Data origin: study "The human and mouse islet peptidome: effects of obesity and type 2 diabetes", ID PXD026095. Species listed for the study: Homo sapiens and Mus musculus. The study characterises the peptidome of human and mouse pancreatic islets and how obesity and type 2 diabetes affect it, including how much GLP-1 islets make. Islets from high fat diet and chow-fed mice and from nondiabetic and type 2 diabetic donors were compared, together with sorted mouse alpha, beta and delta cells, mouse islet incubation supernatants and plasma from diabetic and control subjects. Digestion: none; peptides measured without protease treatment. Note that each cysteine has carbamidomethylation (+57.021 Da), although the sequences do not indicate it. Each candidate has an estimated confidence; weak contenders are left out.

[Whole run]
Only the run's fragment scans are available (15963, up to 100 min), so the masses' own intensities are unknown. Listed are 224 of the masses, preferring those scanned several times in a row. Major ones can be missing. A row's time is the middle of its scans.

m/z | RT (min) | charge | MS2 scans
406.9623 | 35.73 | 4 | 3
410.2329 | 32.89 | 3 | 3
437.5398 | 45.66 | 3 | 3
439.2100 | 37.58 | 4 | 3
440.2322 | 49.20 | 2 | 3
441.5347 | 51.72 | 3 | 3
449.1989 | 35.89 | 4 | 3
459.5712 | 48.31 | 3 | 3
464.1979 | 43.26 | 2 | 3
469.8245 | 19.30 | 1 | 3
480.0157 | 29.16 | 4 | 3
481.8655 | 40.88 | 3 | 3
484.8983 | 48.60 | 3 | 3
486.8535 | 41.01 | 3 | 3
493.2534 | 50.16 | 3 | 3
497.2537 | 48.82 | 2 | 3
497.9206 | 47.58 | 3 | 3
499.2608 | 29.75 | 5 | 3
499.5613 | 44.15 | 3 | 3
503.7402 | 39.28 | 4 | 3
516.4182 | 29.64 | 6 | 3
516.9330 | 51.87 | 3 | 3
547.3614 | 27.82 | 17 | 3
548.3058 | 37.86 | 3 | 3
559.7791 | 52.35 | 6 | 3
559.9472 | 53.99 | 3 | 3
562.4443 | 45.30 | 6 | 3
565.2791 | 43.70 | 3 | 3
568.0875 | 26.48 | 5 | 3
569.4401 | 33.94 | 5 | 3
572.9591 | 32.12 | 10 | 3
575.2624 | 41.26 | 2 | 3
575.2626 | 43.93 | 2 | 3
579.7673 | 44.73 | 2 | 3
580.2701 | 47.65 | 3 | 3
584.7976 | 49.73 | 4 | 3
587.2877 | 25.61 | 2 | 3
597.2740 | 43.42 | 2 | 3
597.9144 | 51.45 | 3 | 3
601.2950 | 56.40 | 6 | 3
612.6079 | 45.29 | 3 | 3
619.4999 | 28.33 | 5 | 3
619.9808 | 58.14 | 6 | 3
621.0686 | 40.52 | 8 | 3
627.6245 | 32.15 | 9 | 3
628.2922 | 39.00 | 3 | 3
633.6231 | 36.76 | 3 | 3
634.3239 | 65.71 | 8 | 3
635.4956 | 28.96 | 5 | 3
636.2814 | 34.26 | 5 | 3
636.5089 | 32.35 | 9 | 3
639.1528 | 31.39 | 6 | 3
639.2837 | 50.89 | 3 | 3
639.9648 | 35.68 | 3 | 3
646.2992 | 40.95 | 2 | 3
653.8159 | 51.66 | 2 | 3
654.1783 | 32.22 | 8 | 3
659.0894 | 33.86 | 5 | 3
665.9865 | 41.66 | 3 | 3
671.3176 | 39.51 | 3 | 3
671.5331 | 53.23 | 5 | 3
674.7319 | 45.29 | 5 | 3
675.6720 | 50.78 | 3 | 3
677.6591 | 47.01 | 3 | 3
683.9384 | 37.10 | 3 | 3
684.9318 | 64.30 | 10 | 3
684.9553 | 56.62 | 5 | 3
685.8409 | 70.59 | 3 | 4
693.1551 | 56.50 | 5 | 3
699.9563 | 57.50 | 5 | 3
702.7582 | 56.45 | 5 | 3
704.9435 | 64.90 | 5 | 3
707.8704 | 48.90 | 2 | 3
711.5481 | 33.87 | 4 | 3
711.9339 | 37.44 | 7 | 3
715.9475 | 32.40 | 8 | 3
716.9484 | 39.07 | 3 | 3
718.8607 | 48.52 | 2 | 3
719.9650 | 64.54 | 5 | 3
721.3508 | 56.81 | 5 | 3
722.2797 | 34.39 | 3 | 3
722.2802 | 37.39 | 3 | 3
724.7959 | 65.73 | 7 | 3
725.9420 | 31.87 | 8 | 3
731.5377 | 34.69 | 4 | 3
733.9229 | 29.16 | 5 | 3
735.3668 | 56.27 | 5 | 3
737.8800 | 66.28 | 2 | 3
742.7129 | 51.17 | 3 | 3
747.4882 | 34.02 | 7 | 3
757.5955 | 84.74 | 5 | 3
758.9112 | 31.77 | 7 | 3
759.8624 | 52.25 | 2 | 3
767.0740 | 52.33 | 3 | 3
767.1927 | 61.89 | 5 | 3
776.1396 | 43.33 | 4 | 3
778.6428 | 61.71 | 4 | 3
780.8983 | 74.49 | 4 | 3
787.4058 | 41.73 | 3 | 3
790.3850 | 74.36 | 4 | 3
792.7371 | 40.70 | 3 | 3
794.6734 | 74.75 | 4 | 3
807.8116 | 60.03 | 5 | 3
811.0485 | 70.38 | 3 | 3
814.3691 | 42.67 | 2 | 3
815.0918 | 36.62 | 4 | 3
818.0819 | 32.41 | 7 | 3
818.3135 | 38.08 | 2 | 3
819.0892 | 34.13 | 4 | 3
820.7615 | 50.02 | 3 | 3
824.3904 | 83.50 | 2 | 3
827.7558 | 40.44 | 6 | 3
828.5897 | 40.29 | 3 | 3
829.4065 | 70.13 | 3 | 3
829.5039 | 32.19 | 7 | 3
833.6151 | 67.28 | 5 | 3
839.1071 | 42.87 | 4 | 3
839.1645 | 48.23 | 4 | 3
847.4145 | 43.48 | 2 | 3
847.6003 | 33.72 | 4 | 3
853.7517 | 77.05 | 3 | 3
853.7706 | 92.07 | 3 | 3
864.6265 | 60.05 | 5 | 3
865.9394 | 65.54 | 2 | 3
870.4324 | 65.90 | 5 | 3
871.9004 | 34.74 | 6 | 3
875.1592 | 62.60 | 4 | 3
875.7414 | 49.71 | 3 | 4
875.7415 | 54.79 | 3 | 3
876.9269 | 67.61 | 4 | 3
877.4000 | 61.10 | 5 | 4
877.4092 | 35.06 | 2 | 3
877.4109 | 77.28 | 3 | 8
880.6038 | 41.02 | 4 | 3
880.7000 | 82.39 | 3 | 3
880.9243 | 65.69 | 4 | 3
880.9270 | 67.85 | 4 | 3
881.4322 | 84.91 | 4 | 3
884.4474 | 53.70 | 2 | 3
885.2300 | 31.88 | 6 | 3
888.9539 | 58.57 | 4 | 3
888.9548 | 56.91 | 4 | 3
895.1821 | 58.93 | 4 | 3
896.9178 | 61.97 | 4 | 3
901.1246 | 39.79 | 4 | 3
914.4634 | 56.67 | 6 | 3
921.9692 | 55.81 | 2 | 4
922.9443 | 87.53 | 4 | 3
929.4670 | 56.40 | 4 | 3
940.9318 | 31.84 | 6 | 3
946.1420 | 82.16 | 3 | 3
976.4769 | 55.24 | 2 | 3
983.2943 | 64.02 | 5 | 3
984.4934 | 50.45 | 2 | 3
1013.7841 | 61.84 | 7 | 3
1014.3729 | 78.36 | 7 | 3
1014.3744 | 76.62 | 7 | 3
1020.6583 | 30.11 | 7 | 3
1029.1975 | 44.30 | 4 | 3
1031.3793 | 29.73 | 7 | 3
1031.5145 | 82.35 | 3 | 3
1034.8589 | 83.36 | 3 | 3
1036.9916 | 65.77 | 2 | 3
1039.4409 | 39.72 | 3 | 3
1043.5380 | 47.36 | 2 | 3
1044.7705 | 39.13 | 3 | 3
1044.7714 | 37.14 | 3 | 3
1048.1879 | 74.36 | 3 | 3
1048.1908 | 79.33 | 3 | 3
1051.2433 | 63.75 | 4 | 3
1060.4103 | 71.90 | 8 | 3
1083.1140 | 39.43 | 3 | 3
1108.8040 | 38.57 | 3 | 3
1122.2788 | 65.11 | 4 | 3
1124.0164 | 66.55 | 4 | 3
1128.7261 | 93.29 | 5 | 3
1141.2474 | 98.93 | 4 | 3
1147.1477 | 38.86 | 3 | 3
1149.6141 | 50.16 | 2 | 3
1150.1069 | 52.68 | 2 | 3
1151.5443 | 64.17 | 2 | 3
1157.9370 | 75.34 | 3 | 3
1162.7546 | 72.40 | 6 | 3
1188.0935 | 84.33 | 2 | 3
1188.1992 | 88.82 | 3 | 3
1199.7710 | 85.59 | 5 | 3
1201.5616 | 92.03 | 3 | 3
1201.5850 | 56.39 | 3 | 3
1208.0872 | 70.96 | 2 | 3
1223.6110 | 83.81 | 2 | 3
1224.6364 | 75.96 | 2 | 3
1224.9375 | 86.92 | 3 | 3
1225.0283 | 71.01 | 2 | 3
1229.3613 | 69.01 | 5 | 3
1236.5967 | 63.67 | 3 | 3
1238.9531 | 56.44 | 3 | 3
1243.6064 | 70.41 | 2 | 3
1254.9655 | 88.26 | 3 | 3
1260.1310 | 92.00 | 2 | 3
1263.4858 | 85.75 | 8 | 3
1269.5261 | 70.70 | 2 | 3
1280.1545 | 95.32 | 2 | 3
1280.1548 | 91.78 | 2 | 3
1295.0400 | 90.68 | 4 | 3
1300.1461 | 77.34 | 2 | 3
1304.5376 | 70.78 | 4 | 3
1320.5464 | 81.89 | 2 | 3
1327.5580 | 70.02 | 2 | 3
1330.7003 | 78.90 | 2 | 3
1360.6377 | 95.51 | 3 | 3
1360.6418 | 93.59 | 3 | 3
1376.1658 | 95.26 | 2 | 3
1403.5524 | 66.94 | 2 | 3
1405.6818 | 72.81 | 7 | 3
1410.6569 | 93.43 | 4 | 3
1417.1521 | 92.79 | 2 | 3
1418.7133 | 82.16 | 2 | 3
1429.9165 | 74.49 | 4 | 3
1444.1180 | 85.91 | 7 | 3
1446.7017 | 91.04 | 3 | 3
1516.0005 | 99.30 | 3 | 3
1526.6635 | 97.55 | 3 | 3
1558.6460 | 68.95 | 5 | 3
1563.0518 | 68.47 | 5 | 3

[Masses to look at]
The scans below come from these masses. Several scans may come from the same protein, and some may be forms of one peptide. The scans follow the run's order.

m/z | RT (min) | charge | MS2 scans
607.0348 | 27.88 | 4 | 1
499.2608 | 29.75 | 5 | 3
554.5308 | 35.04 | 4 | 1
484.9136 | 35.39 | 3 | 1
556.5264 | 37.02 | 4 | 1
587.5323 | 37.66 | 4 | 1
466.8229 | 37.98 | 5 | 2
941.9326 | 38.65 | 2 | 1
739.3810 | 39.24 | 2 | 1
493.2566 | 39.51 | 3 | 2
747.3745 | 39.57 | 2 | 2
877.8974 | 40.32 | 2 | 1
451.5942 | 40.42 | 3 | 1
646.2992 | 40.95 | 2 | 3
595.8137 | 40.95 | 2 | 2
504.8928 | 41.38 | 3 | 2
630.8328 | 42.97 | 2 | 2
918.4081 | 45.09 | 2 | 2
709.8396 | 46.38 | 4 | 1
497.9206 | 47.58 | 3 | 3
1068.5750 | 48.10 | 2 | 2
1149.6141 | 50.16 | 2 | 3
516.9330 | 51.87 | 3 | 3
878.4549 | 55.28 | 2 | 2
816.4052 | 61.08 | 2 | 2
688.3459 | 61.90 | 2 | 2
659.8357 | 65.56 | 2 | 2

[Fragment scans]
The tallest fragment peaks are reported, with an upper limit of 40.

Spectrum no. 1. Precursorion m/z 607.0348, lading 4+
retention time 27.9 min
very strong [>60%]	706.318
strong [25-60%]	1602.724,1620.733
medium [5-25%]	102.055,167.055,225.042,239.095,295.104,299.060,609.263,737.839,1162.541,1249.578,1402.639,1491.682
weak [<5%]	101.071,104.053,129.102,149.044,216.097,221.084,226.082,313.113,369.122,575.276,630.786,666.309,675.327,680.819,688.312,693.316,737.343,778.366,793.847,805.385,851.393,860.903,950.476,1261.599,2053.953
Peptide candidates:
  ENQSPDAKHRDAAAEVPSRDTM [fairly high]
Source protein: Chromogranin-A (Chga, P26339, Mus musculus)
Fragment matches:
101.07	imm Q
102.06	a1+
104.05	imm M
216.10	a2+
226.08	b2-H2O+
609.26	y5+
630.79	b11-H2O++
666.31	b12-H2O++
688.31	y6-H2O+
706.32	y6+
737.34	b14-H2O++
737.84	b14-NH3++
778.37	y14++
805.39	y7+
851.39	b16-H2O++
1402.64	b13-H2O+
1491.68	b14+
1602.72	b15-H2O+
1620.73	b15+
2053.95	y19+

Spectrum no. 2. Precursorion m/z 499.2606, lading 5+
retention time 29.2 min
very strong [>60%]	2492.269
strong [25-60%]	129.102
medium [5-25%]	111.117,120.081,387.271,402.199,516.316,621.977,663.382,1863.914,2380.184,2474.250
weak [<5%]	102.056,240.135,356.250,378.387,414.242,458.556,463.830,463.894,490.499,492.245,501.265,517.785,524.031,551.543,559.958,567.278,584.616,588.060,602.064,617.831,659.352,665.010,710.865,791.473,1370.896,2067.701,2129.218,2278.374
Peptide candidates:
  SGKEVKGEEKGENQNSKFEVRL [fairly high]
Source protein: Secretogranin-1 (Chgb, P16014, Mus musculus)
Fragment matches:
102.06	imm E
120.08	imm F
387.27	y3+
402.20	b4+
492.25	int SKFE
501.27	b5+
516.32	y4+
559.96	y14+++
617.83	y10++
621.98	y16+++
663.38	y5+
710.87	y12++
791.47	y6+
1863.91	y16+
2492.27	precursor+

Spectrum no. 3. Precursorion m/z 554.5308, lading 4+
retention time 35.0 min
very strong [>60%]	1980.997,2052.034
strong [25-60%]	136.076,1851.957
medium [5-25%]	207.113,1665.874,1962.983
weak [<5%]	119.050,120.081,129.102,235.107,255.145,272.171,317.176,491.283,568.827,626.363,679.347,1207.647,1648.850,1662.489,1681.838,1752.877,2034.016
Peptide candidates:
  YAEWSQRSPERQAPSGIPR [fairly high]
Source protein: Pappalysin 2 (Pappa2, E9PZ87, Mus musculus)
Fragment matches:
136.08	imm Y
207.11	a2+
235.11	b2+
255.15	y2-NH3+
272.17	y2+
491.28	y9++
626.36	y6+
679.35	int PERQAP
1207.65	y11+
1648.85	y15-NH3+
1665.87	y15+
1851.96	y16+
1962.98	y17-H2O+
1981.00	y17+
2034.02	y18-H2O+
2052.03	y18+

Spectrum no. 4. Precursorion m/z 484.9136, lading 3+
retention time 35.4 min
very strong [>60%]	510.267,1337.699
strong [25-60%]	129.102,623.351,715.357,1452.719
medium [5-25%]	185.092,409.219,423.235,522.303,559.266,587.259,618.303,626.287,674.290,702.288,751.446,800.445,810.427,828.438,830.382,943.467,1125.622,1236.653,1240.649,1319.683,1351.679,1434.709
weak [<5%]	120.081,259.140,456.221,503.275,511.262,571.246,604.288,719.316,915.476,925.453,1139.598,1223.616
Peptide candidates:
  DPDRSMKLSFRT [high]
Source protein: Chromogranin-A (Chga, P26339, Mus musculus)
Fragment matches:
120.08	imm F
185.09	a2+
259.14	y2-NH3+
423.24	y3+
456.22	int PDRS
503.28	int RSMK
510.27	y4+
511.26	y4+ M+1
571.25	b5+
587.26	int PDRSM
623.35	y5+
674.29	a6+
702.29	b6+
715.36	int PDRSMK
751.45	y6+
830.38	b7+
915.48	a8+
925.45	b8-H2O+
943.47	b8+
1125.62	y9+
1223.62	y10-NH3+
1240.65	y10+
1319.68	y11-H2O+
1337.70	y11+
1452.72	precursor+

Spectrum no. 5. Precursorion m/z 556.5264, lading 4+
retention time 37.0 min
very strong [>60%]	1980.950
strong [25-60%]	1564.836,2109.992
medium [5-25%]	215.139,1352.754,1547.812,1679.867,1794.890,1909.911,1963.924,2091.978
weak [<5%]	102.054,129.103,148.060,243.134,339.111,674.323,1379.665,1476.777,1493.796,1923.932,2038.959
Peptide candidates:
  LEGEDDPDRSMKLSFRTRA [fairly high]
Source protein: Chromogranin-A (Chga, P26339, Mus musculus)
Fragment matches:
102.05	imm E
215.14	a2+
243.13	b2+
1352.75	y11+
1547.81	y13-NH3+
1564.84	y13+
1679.87	y14+
1794.89	y15+
1923.93	y16+
1963.92	y17-NH3+
1980.95	y17+
2091.98	y18-H2O+
2109.99	y18+

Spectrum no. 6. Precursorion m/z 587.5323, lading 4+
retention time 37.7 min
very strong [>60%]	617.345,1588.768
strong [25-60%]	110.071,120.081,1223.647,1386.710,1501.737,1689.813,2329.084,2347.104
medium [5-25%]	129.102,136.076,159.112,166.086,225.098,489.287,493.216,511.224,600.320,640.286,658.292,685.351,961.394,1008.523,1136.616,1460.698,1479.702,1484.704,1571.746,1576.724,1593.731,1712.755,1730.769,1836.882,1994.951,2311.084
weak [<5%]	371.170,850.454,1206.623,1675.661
Peptide candidates:
  HSQGTFTSDYSKYLDSRRAQ [high]
Source protein: Pro-glucagon (Gcg, P55095, Mus musculus)
Fragment matches:
110.07	imm H
120.08	imm F
136.08	imm Y
225.10	b2+
371.17	b7-H2O++
493.22	b5-H2O+
511.22	b5+
600.32	y5-NH3+
617.35	y5+
640.29	b6-H2O+
658.29	b6+
685.35	y11-NH3++
961.39	b9+
1008.52	y8+
1136.62	y9+
1206.62	y10-NH3+
1223.65	y10+
1386.71	y11+
1484.70	y12-NH3+
1501.74	y12+
1571.75	y13-NH3+
1588.77	y13+
1689.81	y14+
1712.76	b15-H2O+
1730.77	b15+
1836.88	y15+
1994.95	y17+
2347.10	precursor+

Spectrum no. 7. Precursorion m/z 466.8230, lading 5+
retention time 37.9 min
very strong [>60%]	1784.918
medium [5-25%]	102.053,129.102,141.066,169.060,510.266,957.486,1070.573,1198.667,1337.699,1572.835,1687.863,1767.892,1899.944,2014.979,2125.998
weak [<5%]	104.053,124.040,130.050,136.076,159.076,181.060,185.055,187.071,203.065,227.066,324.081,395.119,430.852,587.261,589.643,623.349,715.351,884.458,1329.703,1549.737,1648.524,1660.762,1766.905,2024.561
Peptide candidates:
  EGEDDPDRSMKLSFRTRAYG [high]
Source protein: Chromogranin-A (Chga, P26339, Mus musculus)
Fragment matches:
102.05	a1+
104.05	imm M
136.08	imm Y
159.08	a2+
169.06	b2-H2O+
187.07	b2+
587.26	int PDRSM
715.35	y18+++
884.46	y15-NH3++
957.49	y8+
1070.57	y9+
1198.67	y10+
1329.70	y11+
1572.84	y13+
1687.86	y14+
1766.91	y15-H2O+
1767.89	y15-NH3+
1784.92	y15+
1899.94	y16+
2014.98	y17+
2126.00	y18-H2O+

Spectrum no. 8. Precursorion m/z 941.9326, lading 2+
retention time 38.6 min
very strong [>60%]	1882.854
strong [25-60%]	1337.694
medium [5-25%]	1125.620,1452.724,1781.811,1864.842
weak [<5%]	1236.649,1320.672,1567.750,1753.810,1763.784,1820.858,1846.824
Relative to scan 7, this peptide measures about 447.23 Da lighter. Moved by the same mass: that scan's y13+ to 1125.62 (y9+ here), y15+ to 1337.69 (y11+ here), y16+ to 1452.72 (y12+ here), y17+ to 1567.75 (y13+ here).
Peptide candidates:
  EGEDDPDRSMKLSFRT [fairly high]
Source protein: Chromogranin-A (Chga, P26339, Mus musculus)
Fragment matches:
1125.62	y9+
1320.67	y11-NH3+
1337.69	y11+
1452.72	y12+
1567.75	y13+
1753.81	y15+
1763.78	b15+
1882.85	precursor+

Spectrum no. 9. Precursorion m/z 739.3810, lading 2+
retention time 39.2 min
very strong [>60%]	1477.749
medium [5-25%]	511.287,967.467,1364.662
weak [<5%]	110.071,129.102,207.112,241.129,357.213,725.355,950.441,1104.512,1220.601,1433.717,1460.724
Peptide candidates:
  TRAYGFRDPGPQL [fairly high]
Source protein: Chromogranin-A (Chga, P26339, Mus musculus)
Fragment matches:
241.13	b2-NH3+
357.21	y3+
511.29	y5+
950.44	b8-NH3+
967.47	b8+
1104.51	b10-NH3+
1220.60	y11+
1477.75	precursor+

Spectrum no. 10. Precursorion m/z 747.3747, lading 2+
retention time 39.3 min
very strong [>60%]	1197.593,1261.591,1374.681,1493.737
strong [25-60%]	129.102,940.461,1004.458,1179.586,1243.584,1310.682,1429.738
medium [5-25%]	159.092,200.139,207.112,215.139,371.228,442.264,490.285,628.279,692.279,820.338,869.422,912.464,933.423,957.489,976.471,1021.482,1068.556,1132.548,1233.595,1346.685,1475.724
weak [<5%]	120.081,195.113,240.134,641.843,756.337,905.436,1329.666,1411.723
Peptide candidates:
  WSRM(+15.99)DQLAKELT [fairly high]
Source protein: Chromogranin-A (Chga, P26339, Mus musculus)
Fragment matches:
159.09	imm W
215.14	y2-H2O+
371.23	int KEL
442.26	int LAKE
490.29	y4+
628.28	b5-CH4SO+
692.28	b5+
756.34	b6-CH4SO+
820.34	b6+
869.42	b7-CH4SO+
905.44	a7+
933.42	b7+
940.46	b8-CH4SO+
976.47	a8+
1004.46	b8+
1068.56	b9-CH4SO+
1132.55	b9+
1197.59	b10-CH4SO+
1233.60	a10+
1243.58	b10-H2O+
1261.59	b10+
1310.68	b11-CH4SO+
1346.69	a11+
1374.68	b11+
1493.74	precursor+

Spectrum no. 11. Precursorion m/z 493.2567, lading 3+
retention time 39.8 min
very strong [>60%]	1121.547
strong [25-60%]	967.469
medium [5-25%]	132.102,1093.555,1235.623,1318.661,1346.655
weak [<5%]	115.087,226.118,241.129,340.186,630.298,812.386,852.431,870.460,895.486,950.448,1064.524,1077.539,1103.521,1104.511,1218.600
Peptide candidates:
  TRAYGFRDPGPQL [high]
Source protein: Chromogranin-A (Chga, P26339, Mus musculus)
Fragment matches:
132.10	y1+
226.12	int PQ
241.13	b2-NH3+
340.19	y3-NH3+
950.45	b8-NH3+
967.47	b8+
1064.52	b9+
1093.56	a10+
1103.52	b10-H2O+
1104.51	b10-NH3+
1121.55	b10+
1218.60	b11+
1318.66	a12+
1346.66	b12+

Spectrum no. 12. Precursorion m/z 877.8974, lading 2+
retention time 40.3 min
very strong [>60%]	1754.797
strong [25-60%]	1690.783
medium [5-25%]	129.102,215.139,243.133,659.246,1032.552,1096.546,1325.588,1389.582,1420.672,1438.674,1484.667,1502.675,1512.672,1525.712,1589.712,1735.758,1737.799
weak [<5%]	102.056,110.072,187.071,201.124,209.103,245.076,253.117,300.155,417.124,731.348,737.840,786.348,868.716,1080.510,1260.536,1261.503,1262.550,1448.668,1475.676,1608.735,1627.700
Relative to scan 5, the neutral mass is about 468.30 Da lighter. Shared peaks include scan 5's b2+. Moved by the same mass: that scan's y13+ to 1096.55 (y9+ here), y17+ to 1512.67 (y13+ here).
Peptide candidates:
  LEGEDDPDRSM(+15.99)KLSF [high]
Source protein: Chromogranin-A (Chga, P26339, Mus musculus)
Fragment matches:
102.06	imm E
215.14	a2+
243.13	b2+
253.12	y2+
300.16	b3+
417.12	int GEDD
659.25	b6+
731.35	int PDRSM(+15.99)K
786.35	b14-H2O++
1032.55	y9-CH4SO+
1096.55	y9+
1261.50	b11+
1325.59	b12-CH4SO+
1389.58	b12+
1438.67	b13-CH4SO+
1448.67	y13-CH4SO+
1484.67	b13-H2O+
1502.68	b13+
1512.67	y13+
1525.71	b14-CH4SO+
1589.71	b14+
1754.80	precursor+

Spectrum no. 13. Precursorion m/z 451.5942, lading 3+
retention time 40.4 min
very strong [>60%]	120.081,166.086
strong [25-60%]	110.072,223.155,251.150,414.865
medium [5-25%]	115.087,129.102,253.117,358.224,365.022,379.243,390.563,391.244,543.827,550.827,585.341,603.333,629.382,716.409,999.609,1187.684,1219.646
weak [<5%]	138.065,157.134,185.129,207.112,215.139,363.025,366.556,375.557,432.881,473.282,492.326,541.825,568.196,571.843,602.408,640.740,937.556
Peptide candidates:
  HLKLHKLETSF [fairly high]
Source protein: Cadherin-1 (Cdh1, P09803, Mus musculus)
Fragment matches:
110.07	imm H
120.08	imm F
166.09	y1+
223.16	a2+
251.15	b2+
253.12	y2+
379.24	b3+
492.33	b4+
541.83	b9-H2O++
550.83	b9++
585.34	b10-H2O++
629.38	b5+
999.61	b8+
1187.68	b10+

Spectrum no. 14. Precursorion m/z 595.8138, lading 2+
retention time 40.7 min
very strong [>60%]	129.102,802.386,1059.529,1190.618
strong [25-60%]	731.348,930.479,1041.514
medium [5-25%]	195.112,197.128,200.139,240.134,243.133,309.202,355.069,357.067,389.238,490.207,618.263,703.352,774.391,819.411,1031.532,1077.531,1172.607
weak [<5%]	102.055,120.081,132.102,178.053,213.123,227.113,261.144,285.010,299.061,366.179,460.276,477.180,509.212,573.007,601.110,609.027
Peptide candidates:
  SRMDQLAKEL [high]
Source protein: Chromogranin-A (Chga, P26339, Mus musculus)
Fragment matches:
102.06	imm E
132.10	y1+
200.14	int AK
227.11	b2-NH3+
243.13	y2-H2O+
261.14	y2+
366.18	b6++
389.24	y3+
460.28	y4+
490.21	b4+
618.26	b5+
703.35	a6+
731.35	b6+
774.39	a7+
802.39	b7+
930.48	b8+
1031.53	a9+
1041.51	b9-H2O+
1059.53	b9+
1190.62	precursor+

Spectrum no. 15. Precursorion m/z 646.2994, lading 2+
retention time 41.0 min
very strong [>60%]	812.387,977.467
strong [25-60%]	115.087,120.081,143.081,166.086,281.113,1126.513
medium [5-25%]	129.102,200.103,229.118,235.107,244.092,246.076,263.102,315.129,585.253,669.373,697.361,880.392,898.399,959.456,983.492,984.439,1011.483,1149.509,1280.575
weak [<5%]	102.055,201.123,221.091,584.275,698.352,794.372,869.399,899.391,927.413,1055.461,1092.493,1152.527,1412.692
Peptide candidates:
  AAGDPNRESLDF [high]
Source protein: Islet amyloid polypeptide (Iapp, P12968, Mus musculus)
Fragment matches:
102.06	imm E
115.09	a2+
120.08	imm F
143.08	b2+
166.09	y1+
200.10	b3+
201.12	int SL
229.12	int LD
244.09	int AGD
263.10	y2-H2O+
281.11	y2+
315.13	b4+
584.28	int PNRES
697.36	int PNRESL
898.40	b9+
899.39	b9+ M+1
959.46	y8-H2O+
977.47	y8+
983.49	a10+
1011.48	b10+
1092.49	y9+
1126.51	b11+
1149.51	y10+

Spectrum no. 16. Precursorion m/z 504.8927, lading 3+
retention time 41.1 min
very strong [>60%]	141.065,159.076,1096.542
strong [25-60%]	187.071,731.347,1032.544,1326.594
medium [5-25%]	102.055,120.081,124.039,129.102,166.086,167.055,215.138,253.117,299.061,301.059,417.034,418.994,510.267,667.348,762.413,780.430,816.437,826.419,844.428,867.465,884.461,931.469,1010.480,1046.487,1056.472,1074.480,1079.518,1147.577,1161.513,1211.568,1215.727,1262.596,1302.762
Peptide candidates:
  GEDDPDRSM(+15.99)KLSF [high]
Source protein: Chromogranin-A (Chga, P26339, Mus musculus)
Fragment matches:
102.06	imm E
120.08	imm F
159.08	a2+
166.09	y1+
187.07	b2+
253.12	y2+
731.35	int PDRSM(+15.99)K
884.46	y7+
1032.54	y9-CH4SO+
1079.52	y9-NH3+
1096.54	y9+
1147.58	y10-CH4SO+
1211.57	y10+
1262.60	y11-CH4SO+
1326.59	y11+

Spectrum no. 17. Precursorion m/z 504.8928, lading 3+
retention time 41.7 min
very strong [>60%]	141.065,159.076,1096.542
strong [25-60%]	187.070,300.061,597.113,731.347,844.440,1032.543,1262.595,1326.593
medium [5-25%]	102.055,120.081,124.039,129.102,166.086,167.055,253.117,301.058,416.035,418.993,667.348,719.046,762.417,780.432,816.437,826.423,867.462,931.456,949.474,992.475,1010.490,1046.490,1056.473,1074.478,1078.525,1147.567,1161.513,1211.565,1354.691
The same precursor as scan 16. Shared peaks include scan 16's b2+, y1+, y2+, y9+, y10+ and y11+.
Peptide candidates:
  GEDDPDRSM(+15.99)KLSF [fairly high]
Source protein: Chromogranin-A (Chga, P26339, Mus musculus)
Fragment matches:
102.06	imm E
120.08	imm F
159.08	a2+
166.09	y1+
187.07	b2+
253.12	y2+
731.35	int PDRSM(+15.99)K
1032.54	y9-CH4SO+
1078.53	y9-H2O+
1096.54	y9+
1147.57	y10-CH4SO+
1211.57	y10+
1262.60	y11-CH4SO+
1326.59	y11+

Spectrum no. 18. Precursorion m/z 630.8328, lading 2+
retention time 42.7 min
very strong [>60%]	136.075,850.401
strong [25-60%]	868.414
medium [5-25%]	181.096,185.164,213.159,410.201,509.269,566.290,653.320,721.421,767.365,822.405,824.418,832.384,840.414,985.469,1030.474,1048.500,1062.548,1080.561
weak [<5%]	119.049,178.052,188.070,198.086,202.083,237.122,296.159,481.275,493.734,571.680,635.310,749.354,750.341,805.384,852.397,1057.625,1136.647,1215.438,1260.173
Peptide candidates:
  VLPPTNVGSNTY-(-0.98) [fairly high]
Source protein: Islet amyloid polypeptide (Iapp, P12968, Mus musculus)
Fragment matches:
136.08	imm Y
181.10	y1+
185.16	a2+
213.16	b2+
296.16	int PPT
410.20	int PPTN
509.27	int PPTNV
566.29	int PPTNVG
721.42	b7+
1048.50	y10+
1062.55	b11-H2O+
1080.56	b11+

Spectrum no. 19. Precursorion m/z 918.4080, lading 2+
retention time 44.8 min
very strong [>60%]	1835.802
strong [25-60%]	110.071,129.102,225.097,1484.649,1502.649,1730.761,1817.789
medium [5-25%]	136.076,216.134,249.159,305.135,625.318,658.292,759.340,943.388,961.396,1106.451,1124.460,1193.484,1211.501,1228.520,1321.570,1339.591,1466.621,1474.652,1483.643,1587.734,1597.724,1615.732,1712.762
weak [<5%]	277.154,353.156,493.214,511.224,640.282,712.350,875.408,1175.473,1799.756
Against scan 6, this peptide measures about 511.30 Da lighter. Shared peaks include scan 6's b2+, b5+, b6+, b9+ and b15+. Shifted by that mass: scan 6's y9+ to 625.32 (y5+ here), y10+ to 712.35 (y6+ here), y11+ to 875.41 (y7+ here), y17+ to 1483.64 (y13+ here).
Peptide candidates:
  HSQGTFTSDYSKYLDS [high]
Source protein: Pro-glucagon (Gcg, P55095, Mus musculus)
Fragment matches:
110.07	imm H
136.08	imm Y
216.13	int SK
225.10	b2+
249.16	int YL-CO
277.15	int YL
353.16	b3+
493.21	b5-H2O+
511.22	b5+
625.32	y5+
640.28	b6-H2O+
658.29	b6+
712.35	y6+
759.34	b7+
875.41	y7+
943.39	b9-H2O+
961.40	b9+
1106.45	b10-H2O+
1124.46	b10+
1193.48	b11-H2O+
1211.50	b11+
1321.57	b12-H2O+
1339.59	b12+
1466.62	y13-NH3+
1474.65	a13+
1483.64	y13+
1484.65	b13-H2O+
1502.65	b13+
1587.73	a14+
1597.72	b14-H2O+
1615.73	b14+
1712.76	b15-H2O+
1730.76	b15+
1835.80	precursor+

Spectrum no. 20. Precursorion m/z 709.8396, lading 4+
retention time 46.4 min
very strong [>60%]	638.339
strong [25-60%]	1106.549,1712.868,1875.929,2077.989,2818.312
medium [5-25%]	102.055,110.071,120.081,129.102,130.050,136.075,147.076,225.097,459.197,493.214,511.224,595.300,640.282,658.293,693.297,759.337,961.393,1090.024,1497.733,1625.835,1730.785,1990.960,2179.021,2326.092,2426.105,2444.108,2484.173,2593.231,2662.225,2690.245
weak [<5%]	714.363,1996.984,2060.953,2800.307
Compared with scan 6, the neutral mass is about 489.23 Da heavier. The peaks in common include that scan's b2+, b5+, b6+ and b9+. Moved by the same mass: scan 6's y8+ to 1497.73 (y12+ here), y9+ to 1625.84 (y13+ here), y10+ to 1712.87 (y14+ here), y11+ to 1875.93 (y15+ here), y12+ to 1990.96 (y16+ here).
Peptide candidates:
  HSQGTFTSDYSKYLDSRRAQDFVQ [high]
Source protein: Pro-glucagon (Gcg, P55095, Mus musculus)
Fragment matches:
110.07	imm H
120.08	imm F
130.05	y1-NH3+
136.08	imm Y
147.08	y1+
225.10	b2+
493.21	b5-H2O+
511.22	b5+
640.28	b6-H2O+
658.29	b6+
759.34	b7+
961.39	b9+
1090.02	y18++
1497.73	y12+
1625.84	y13+
1712.87	y14+
1875.93	y15+
1990.96	y16+
2060.95	y17-NH3+
2077.99	y17+
2179.02	y18+
2326.09	y19+
2426.11	b21-H2O+
2444.11	b21+
2484.17	y21+
2662.23	a23+
2690.25	b23+

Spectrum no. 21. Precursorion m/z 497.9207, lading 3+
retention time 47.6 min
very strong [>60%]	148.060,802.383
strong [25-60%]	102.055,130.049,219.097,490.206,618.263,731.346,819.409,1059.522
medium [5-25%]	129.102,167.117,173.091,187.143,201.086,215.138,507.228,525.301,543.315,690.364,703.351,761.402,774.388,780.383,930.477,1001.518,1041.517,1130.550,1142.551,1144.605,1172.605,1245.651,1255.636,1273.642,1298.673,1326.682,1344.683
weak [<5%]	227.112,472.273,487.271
Compared with scan 14, the neutral mass is about 301.13 Da heavier. The peaks in common include that scan's b4+, b5+, b6+, b7+, b8+ and b9+. Moved by the same mass: that scan's y3+ to 690.36 (y6+ here), y4+ to 761.40 (y7+ here).
Peptide candidates:
  SRMDQLAKELTAE [high]
Source protein: Chromogranin-A (Chga, P26339, Mus musculus)
Fragment matches:
102.06	imm E
130.05	y1-H2O+
148.06	y1+
173.09	int TA
187.14	int LT-CO
201.09	y2-H2O+
215.14	int LT
219.10	y2+
227.11	b2-NH3+
472.27	int KELT
490.21	b4+
618.26	b5+
690.36	y6+
703.35	a6+
731.35	b6+
761.40	y7+
774.39	a7+
802.38	b7+
930.48	b8+
1041.52	b9-H2O+
1059.52	b9+
1144.61	a10+
1172.61	b10+
1245.65	a11+
1255.64	b11-H2O+
1273.64	b11+
1326.68	b12-H2O+
1344.68	b12+

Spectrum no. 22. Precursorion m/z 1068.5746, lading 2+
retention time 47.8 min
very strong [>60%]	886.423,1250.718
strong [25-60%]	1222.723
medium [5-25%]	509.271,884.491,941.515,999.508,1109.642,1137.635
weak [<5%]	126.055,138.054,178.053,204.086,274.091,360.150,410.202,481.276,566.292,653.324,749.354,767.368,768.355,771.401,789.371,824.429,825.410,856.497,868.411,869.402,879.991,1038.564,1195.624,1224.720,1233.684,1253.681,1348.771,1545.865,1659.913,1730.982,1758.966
Peptide candidates:
  LVRSSNNLGPVLPPTNVGSNT [high]
Source protein: Islet amyloid polypeptide (Iapp, P12968, Mus musculus)
Fragment matches:
360.15	y4-H2O+
410.20	int PPTN
509.27	int PPTNV
566.29	int PPTNVG
771.40	b7+
789.37	y8+
856.50	a8+
868.41	y9-H2O+
869.40	y9-NH3+
879.99	b17++
884.49	b8+
886.42	y9+
941.52	b9+
999.51	y10+
1038.56	b10+
1109.64	a11+
1137.64	b11+
1195.62	y12+
1222.72	a12+
1233.68	b12-NH3+
1250.72	b12+
1545.87	b15+
1659.91	b16+
1730.98	a17+
1758.97	b17+

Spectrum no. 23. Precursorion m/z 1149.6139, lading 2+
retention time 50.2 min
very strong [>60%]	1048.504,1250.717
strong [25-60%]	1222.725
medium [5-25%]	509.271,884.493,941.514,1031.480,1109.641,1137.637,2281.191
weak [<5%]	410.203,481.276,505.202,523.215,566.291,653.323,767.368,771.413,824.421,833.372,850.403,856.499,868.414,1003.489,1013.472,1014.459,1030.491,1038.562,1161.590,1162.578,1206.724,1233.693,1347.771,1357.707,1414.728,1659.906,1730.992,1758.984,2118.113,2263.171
Compared with scan 18, this peptide measures about 1037.56 Da heavier. The peaks in common include that scan's y10+. Moved by the same mass: that scan's b2+ to 1250.72 (b12+ here), b7+ to 1758.98 (b17+ here), b11+ to 2118.11 (b21+ here).
Peptide candidates:
  LVRSSNNLGPVLPPTNVGSNTY-(-0.98) [fairly high]
Source protein: Islet amyloid polypeptide (Iapp, P12968, Mus musculus)
Fragment matches:
410.20	int PPTN
509.27	int PPTNV
523.22	y5-NH3+
566.29	int PPTNVG
771.41	b7+
856.50	a8+
884.49	b8+
941.51	b9+
1030.49	y10-H2O+
1031.48	y10-NH3+
1038.56	b10+
1048.50	y10+
1109.64	a11+
1137.64	b11+
1161.59	y11+
1162.58	y11+ M+1
1222.73	a12+
1233.69	b12-NH3+
1250.72	b12+
1347.77	b13+
1357.71	y13+
1414.73	y14+
1659.91	b16+
1730.99	a17+
1758.98	b17+
2118.11	b21+

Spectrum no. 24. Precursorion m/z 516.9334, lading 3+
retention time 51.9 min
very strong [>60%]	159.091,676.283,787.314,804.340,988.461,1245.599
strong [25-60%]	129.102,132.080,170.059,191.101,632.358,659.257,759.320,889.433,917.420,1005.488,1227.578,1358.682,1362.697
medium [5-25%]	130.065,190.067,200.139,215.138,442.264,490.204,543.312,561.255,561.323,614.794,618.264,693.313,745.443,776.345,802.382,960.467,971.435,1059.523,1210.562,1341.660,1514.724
Peptide candidates:
  WSRMDQLAKELTA [high]
Source protein: Chromogranin-A (Chga, P26339, Mus musculus)
Fragment matches:
159.09	imm W
191.10	y2+
200.14	int AK
215.14	int LT
442.26	int LAKE
490.20	int SRMD
543.31	y5-H2O+
561.26	b4+
561.32	y5+
614.79	b10-NH3++
632.36	y6+
659.26	b5-NH3+
676.28	b5+
745.44	y7+
776.35	a6+
787.31	b6-NH3+
804.34	b6+
889.43	a7+
917.42	b7+
960.47	a8+
971.44	b8-NH3+
988.46	b8+
1227.58	b10-H2O+
1245.60	b10+
1341.66	b11-NH3+
1358.68	b11+
1362.70	y12+

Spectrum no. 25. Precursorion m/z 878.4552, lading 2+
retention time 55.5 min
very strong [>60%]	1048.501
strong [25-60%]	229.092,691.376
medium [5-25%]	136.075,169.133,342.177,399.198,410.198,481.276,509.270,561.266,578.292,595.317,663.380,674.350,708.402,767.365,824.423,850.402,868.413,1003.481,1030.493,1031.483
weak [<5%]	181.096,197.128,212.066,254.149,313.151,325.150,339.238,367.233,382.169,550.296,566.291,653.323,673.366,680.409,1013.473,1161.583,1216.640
Against scan 18, this peptide measures about 495.24 Da heavier. Shared peaks include that scan's y1+ and y10+. Moved by the same mass: scan 18's b2+ to 708.40 (b7+ here).
Peptide candidates:
  NNLGPVLPPTNVGSNTY-(-0.98) [fairly high]
Source protein: Islet amyloid polypeptide (Iapp, P12968, Mus musculus)
Fragment matches:
136.08	imm Y
169.13	int PV-CO
181.10	y1+
197.13	int PV
212.07	b2-NH3+
229.09	b2+
254.15	int GPV
313.15	int PTN
325.15	b3-NH3+
342.18	b3+
367.23	int LGPV
382.17	b4-NH3+
399.20	b4+
410.20	int PPTN
509.27	int PPTNV
566.29	int PPTNVG
578.29	b6-NH3+
595.32	b6+
680.41	a7+
691.38	b7-NH3+
708.40	b7+
1030.49	y10-H2O+
1031.48	y10-NH3+
1048.50	y10+
1161.58	y11+

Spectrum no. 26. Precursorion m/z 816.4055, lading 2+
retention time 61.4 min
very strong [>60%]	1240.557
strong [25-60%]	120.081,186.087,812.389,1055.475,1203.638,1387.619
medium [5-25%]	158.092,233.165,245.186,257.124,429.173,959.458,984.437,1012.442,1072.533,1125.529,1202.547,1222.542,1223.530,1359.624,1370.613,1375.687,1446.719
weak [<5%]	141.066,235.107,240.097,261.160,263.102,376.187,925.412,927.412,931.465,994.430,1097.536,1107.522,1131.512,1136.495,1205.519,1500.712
Peptide candidates:
  NAAGDPNRESLDFLL [high]
Source protein: Islet amyloid polypeptide (Iapp, P12968, Mus musculus)
Fragment matches:
120.08	imm F
158.09	a2+
186.09	b2+
233.17	int FL-CO
235.11	int DF-CO
240.10	b3-NH3+
245.19	y2+
257.12	b3+
261.16	int FL
263.10	int DF
376.19	int LDF
429.17	b5+
925.41	b9+
984.44	a10+
994.43	b10-H2O+
1012.44	b10+
1097.54	a11+
1107.52	b11-H2O+
1125.53	b11+
1203.64	y10+
1222.54	b12-H2O+
1223.53	b12-NH3+
1240.56	b12+
1359.62	a13+
1375.69	y12+
1387.62	b13+
1446.72	y13+
1500.71	b14+

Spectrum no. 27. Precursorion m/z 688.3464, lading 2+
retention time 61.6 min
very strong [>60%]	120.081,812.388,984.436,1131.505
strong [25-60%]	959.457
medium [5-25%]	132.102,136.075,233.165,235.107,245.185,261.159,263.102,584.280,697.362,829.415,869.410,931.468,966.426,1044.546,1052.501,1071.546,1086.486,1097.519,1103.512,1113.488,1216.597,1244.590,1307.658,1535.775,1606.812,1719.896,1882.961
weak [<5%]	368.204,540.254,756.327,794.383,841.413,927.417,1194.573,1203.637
Against scan 26, the neutral mass is about 256.12 Da lighter. The peaks in common include that scan's y2+ and y10+. Moved by the same mass: that scan's b10+ to 756.33 (b7+ here), b11+ to 869.41 (b8+ here), b12+ to 984.44 (b9+ here), b13+ to 1131.51 (b10+ here), b14+ to 1244.59 (b11+ here).
Peptide candidates:
  GDPNRESLDFLL [high]
Source protein: Islet amyloid polypeptide (Iapp, P12968, Mus musculus)
Fragment matches:
120.08	imm F
132.10	y1+
233.17	int FL-CO
235.11	int DF-CO
245.19	y2+
261.16	int FL
263.10	int DF
368.20	int PNR
540.25	b5+
584.28	int PNRES
697.36	int PNRESL
756.33	b7+
841.41	a8+
869.41	b8+
966.43	b9-H2O+
984.44	b9+
1103.51	a10+
1113.49	b10-H2O+
1131.51	b10+
1203.64	y10+
1216.60	a11+
1244.59	b11+

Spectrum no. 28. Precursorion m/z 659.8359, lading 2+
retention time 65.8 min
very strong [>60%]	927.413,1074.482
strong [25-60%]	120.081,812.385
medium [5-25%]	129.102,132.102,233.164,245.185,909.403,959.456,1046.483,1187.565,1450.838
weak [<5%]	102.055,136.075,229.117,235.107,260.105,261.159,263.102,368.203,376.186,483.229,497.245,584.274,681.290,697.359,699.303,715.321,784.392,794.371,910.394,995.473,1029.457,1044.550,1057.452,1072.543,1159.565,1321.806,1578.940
Compared with scan 27, the neutral mass is about 57.02 Da lighter. The peaks in common include that scan's y1+ and y2+. Moved by the same mass: that scan's b5+ to 483.23 (b4+ here), b7+ to 699.30 (b6+ here), b8+ to 812.39 (b7+ here), b9+ to 927.41 (b8+ here), b10+ to 1074.48 (b9+ here).
Peptide candidates:
  DPNRESLDFLL [high]
Source protein: Islet amyloid polypeptide (Iapp, P12968, Mus musculus)
Fragment matches:
102.06	imm E
120.08	imm F
132.10	y1+
229.12	int LD
233.16	int FL-CO
235.11	int DF-CO
245.19	y2+
261.16	int FL
263.10	int DF
368.20	int PNR
376.19	int LDF
483.23	b4+
497.25	int PNRE
584.27	int PNRES
681.29	b6-H2O+
697.36	int PNRESL
699.30	b6+
784.39	a7+
794.37	b7-H2O+
812.39	b7+
909.40	b8-H2O+
910.39	b8-NH3+
927.41	b8+
1046.48	a9+
1057.45	b9-NH3+
1074.48	b9+
1159.57	a10+
1187.57	b10+

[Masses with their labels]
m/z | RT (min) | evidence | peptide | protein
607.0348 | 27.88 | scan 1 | ENQSPDAKHRDAAAEVPSRDTM | Chga
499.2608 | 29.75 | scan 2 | SGKEVKGEEKGENQNSKFEVRL | Chgb
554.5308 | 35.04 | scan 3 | YAEWSQRSPERQAPSGIPR | Pappa2
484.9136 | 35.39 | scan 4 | DPDRSMKLSFRT | Chga
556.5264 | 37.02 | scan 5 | LEGEDDPDRSMKLSFRTRA | Chga
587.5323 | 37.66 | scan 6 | HSQGTFTSDYSKYLDSRRAQ | Gcg
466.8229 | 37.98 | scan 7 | EGEDDPDRSMKLSFRTRAYG | Chga
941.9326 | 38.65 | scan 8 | EGEDDPDRSMKLSFRT | Chga
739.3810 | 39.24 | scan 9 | TRAYGFRDPGPQL | Chga
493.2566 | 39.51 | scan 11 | TRAYGFRDPGPQL | Chga
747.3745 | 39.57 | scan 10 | WSRM(+15.99)DQLAKELT | Chga
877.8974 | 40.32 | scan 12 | LEGEDDPDRSM(+15.99)KLSF | Chga
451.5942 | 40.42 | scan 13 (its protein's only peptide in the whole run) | HLKLHKLETSF | Cdh1 (rests on one peptide)
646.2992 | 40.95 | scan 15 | AAGDPNRESLDF | Iapp
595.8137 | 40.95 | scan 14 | SRMDQLAKEL | Chga
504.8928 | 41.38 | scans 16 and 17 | GEDDPDRSM(+15.99)KLSF | Chga
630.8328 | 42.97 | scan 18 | VLPPTNVGSNTY-(-0.98) | Iapp
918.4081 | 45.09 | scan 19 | HSQGTFTSDYSKYLDS | Gcg
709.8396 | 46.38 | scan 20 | HSQGTFTSDYSKYLDSRRAQDFVQ | Gcg
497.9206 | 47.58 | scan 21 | SRMDQLAKELTAE | Chga
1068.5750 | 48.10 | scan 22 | LVRSSNNLGPVLPPTNVGSNT | Iapp
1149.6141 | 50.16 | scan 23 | LVRSSNNLGPVLPPTNVGSNTY-(-0.98) | Iapp
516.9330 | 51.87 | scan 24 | WSRMDQLAKELTA | Chga
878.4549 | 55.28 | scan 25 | NNLGPVLPPTNVGSNTY-(-0.98) | Iapp
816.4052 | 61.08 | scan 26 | NAAGDPNRESLDFLL | Iapp
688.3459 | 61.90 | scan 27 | GDPNRESLDFLL | Iapp
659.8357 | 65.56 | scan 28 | DPNRESLDFLL | Iapp

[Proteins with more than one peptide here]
- Scans 1, 4, 5, 7, 8, 9, 10, 11, 12, 14, 16, 17, 21 and 24: 12 peptides of Chromogranin-A (Chga, P26339, Mus musculus). These scans cover residues 129-150, 358-371 and 374-402 of its 463 residues.
- Scans 6, 19 and 20: 3 peptides of Pro-glucagon (Gcg, P55095, Mus musculus). These scans cover residues 53-76 of its 180 residues.
- Scans 15, 18, 22, 23, 25, 26, 27 and 28: 8 peptides of Islet amyloid polypeptide (Iapp, P12968, Mus musculus). These scans cover residues 53-74 and 78-92 of its 93 residues.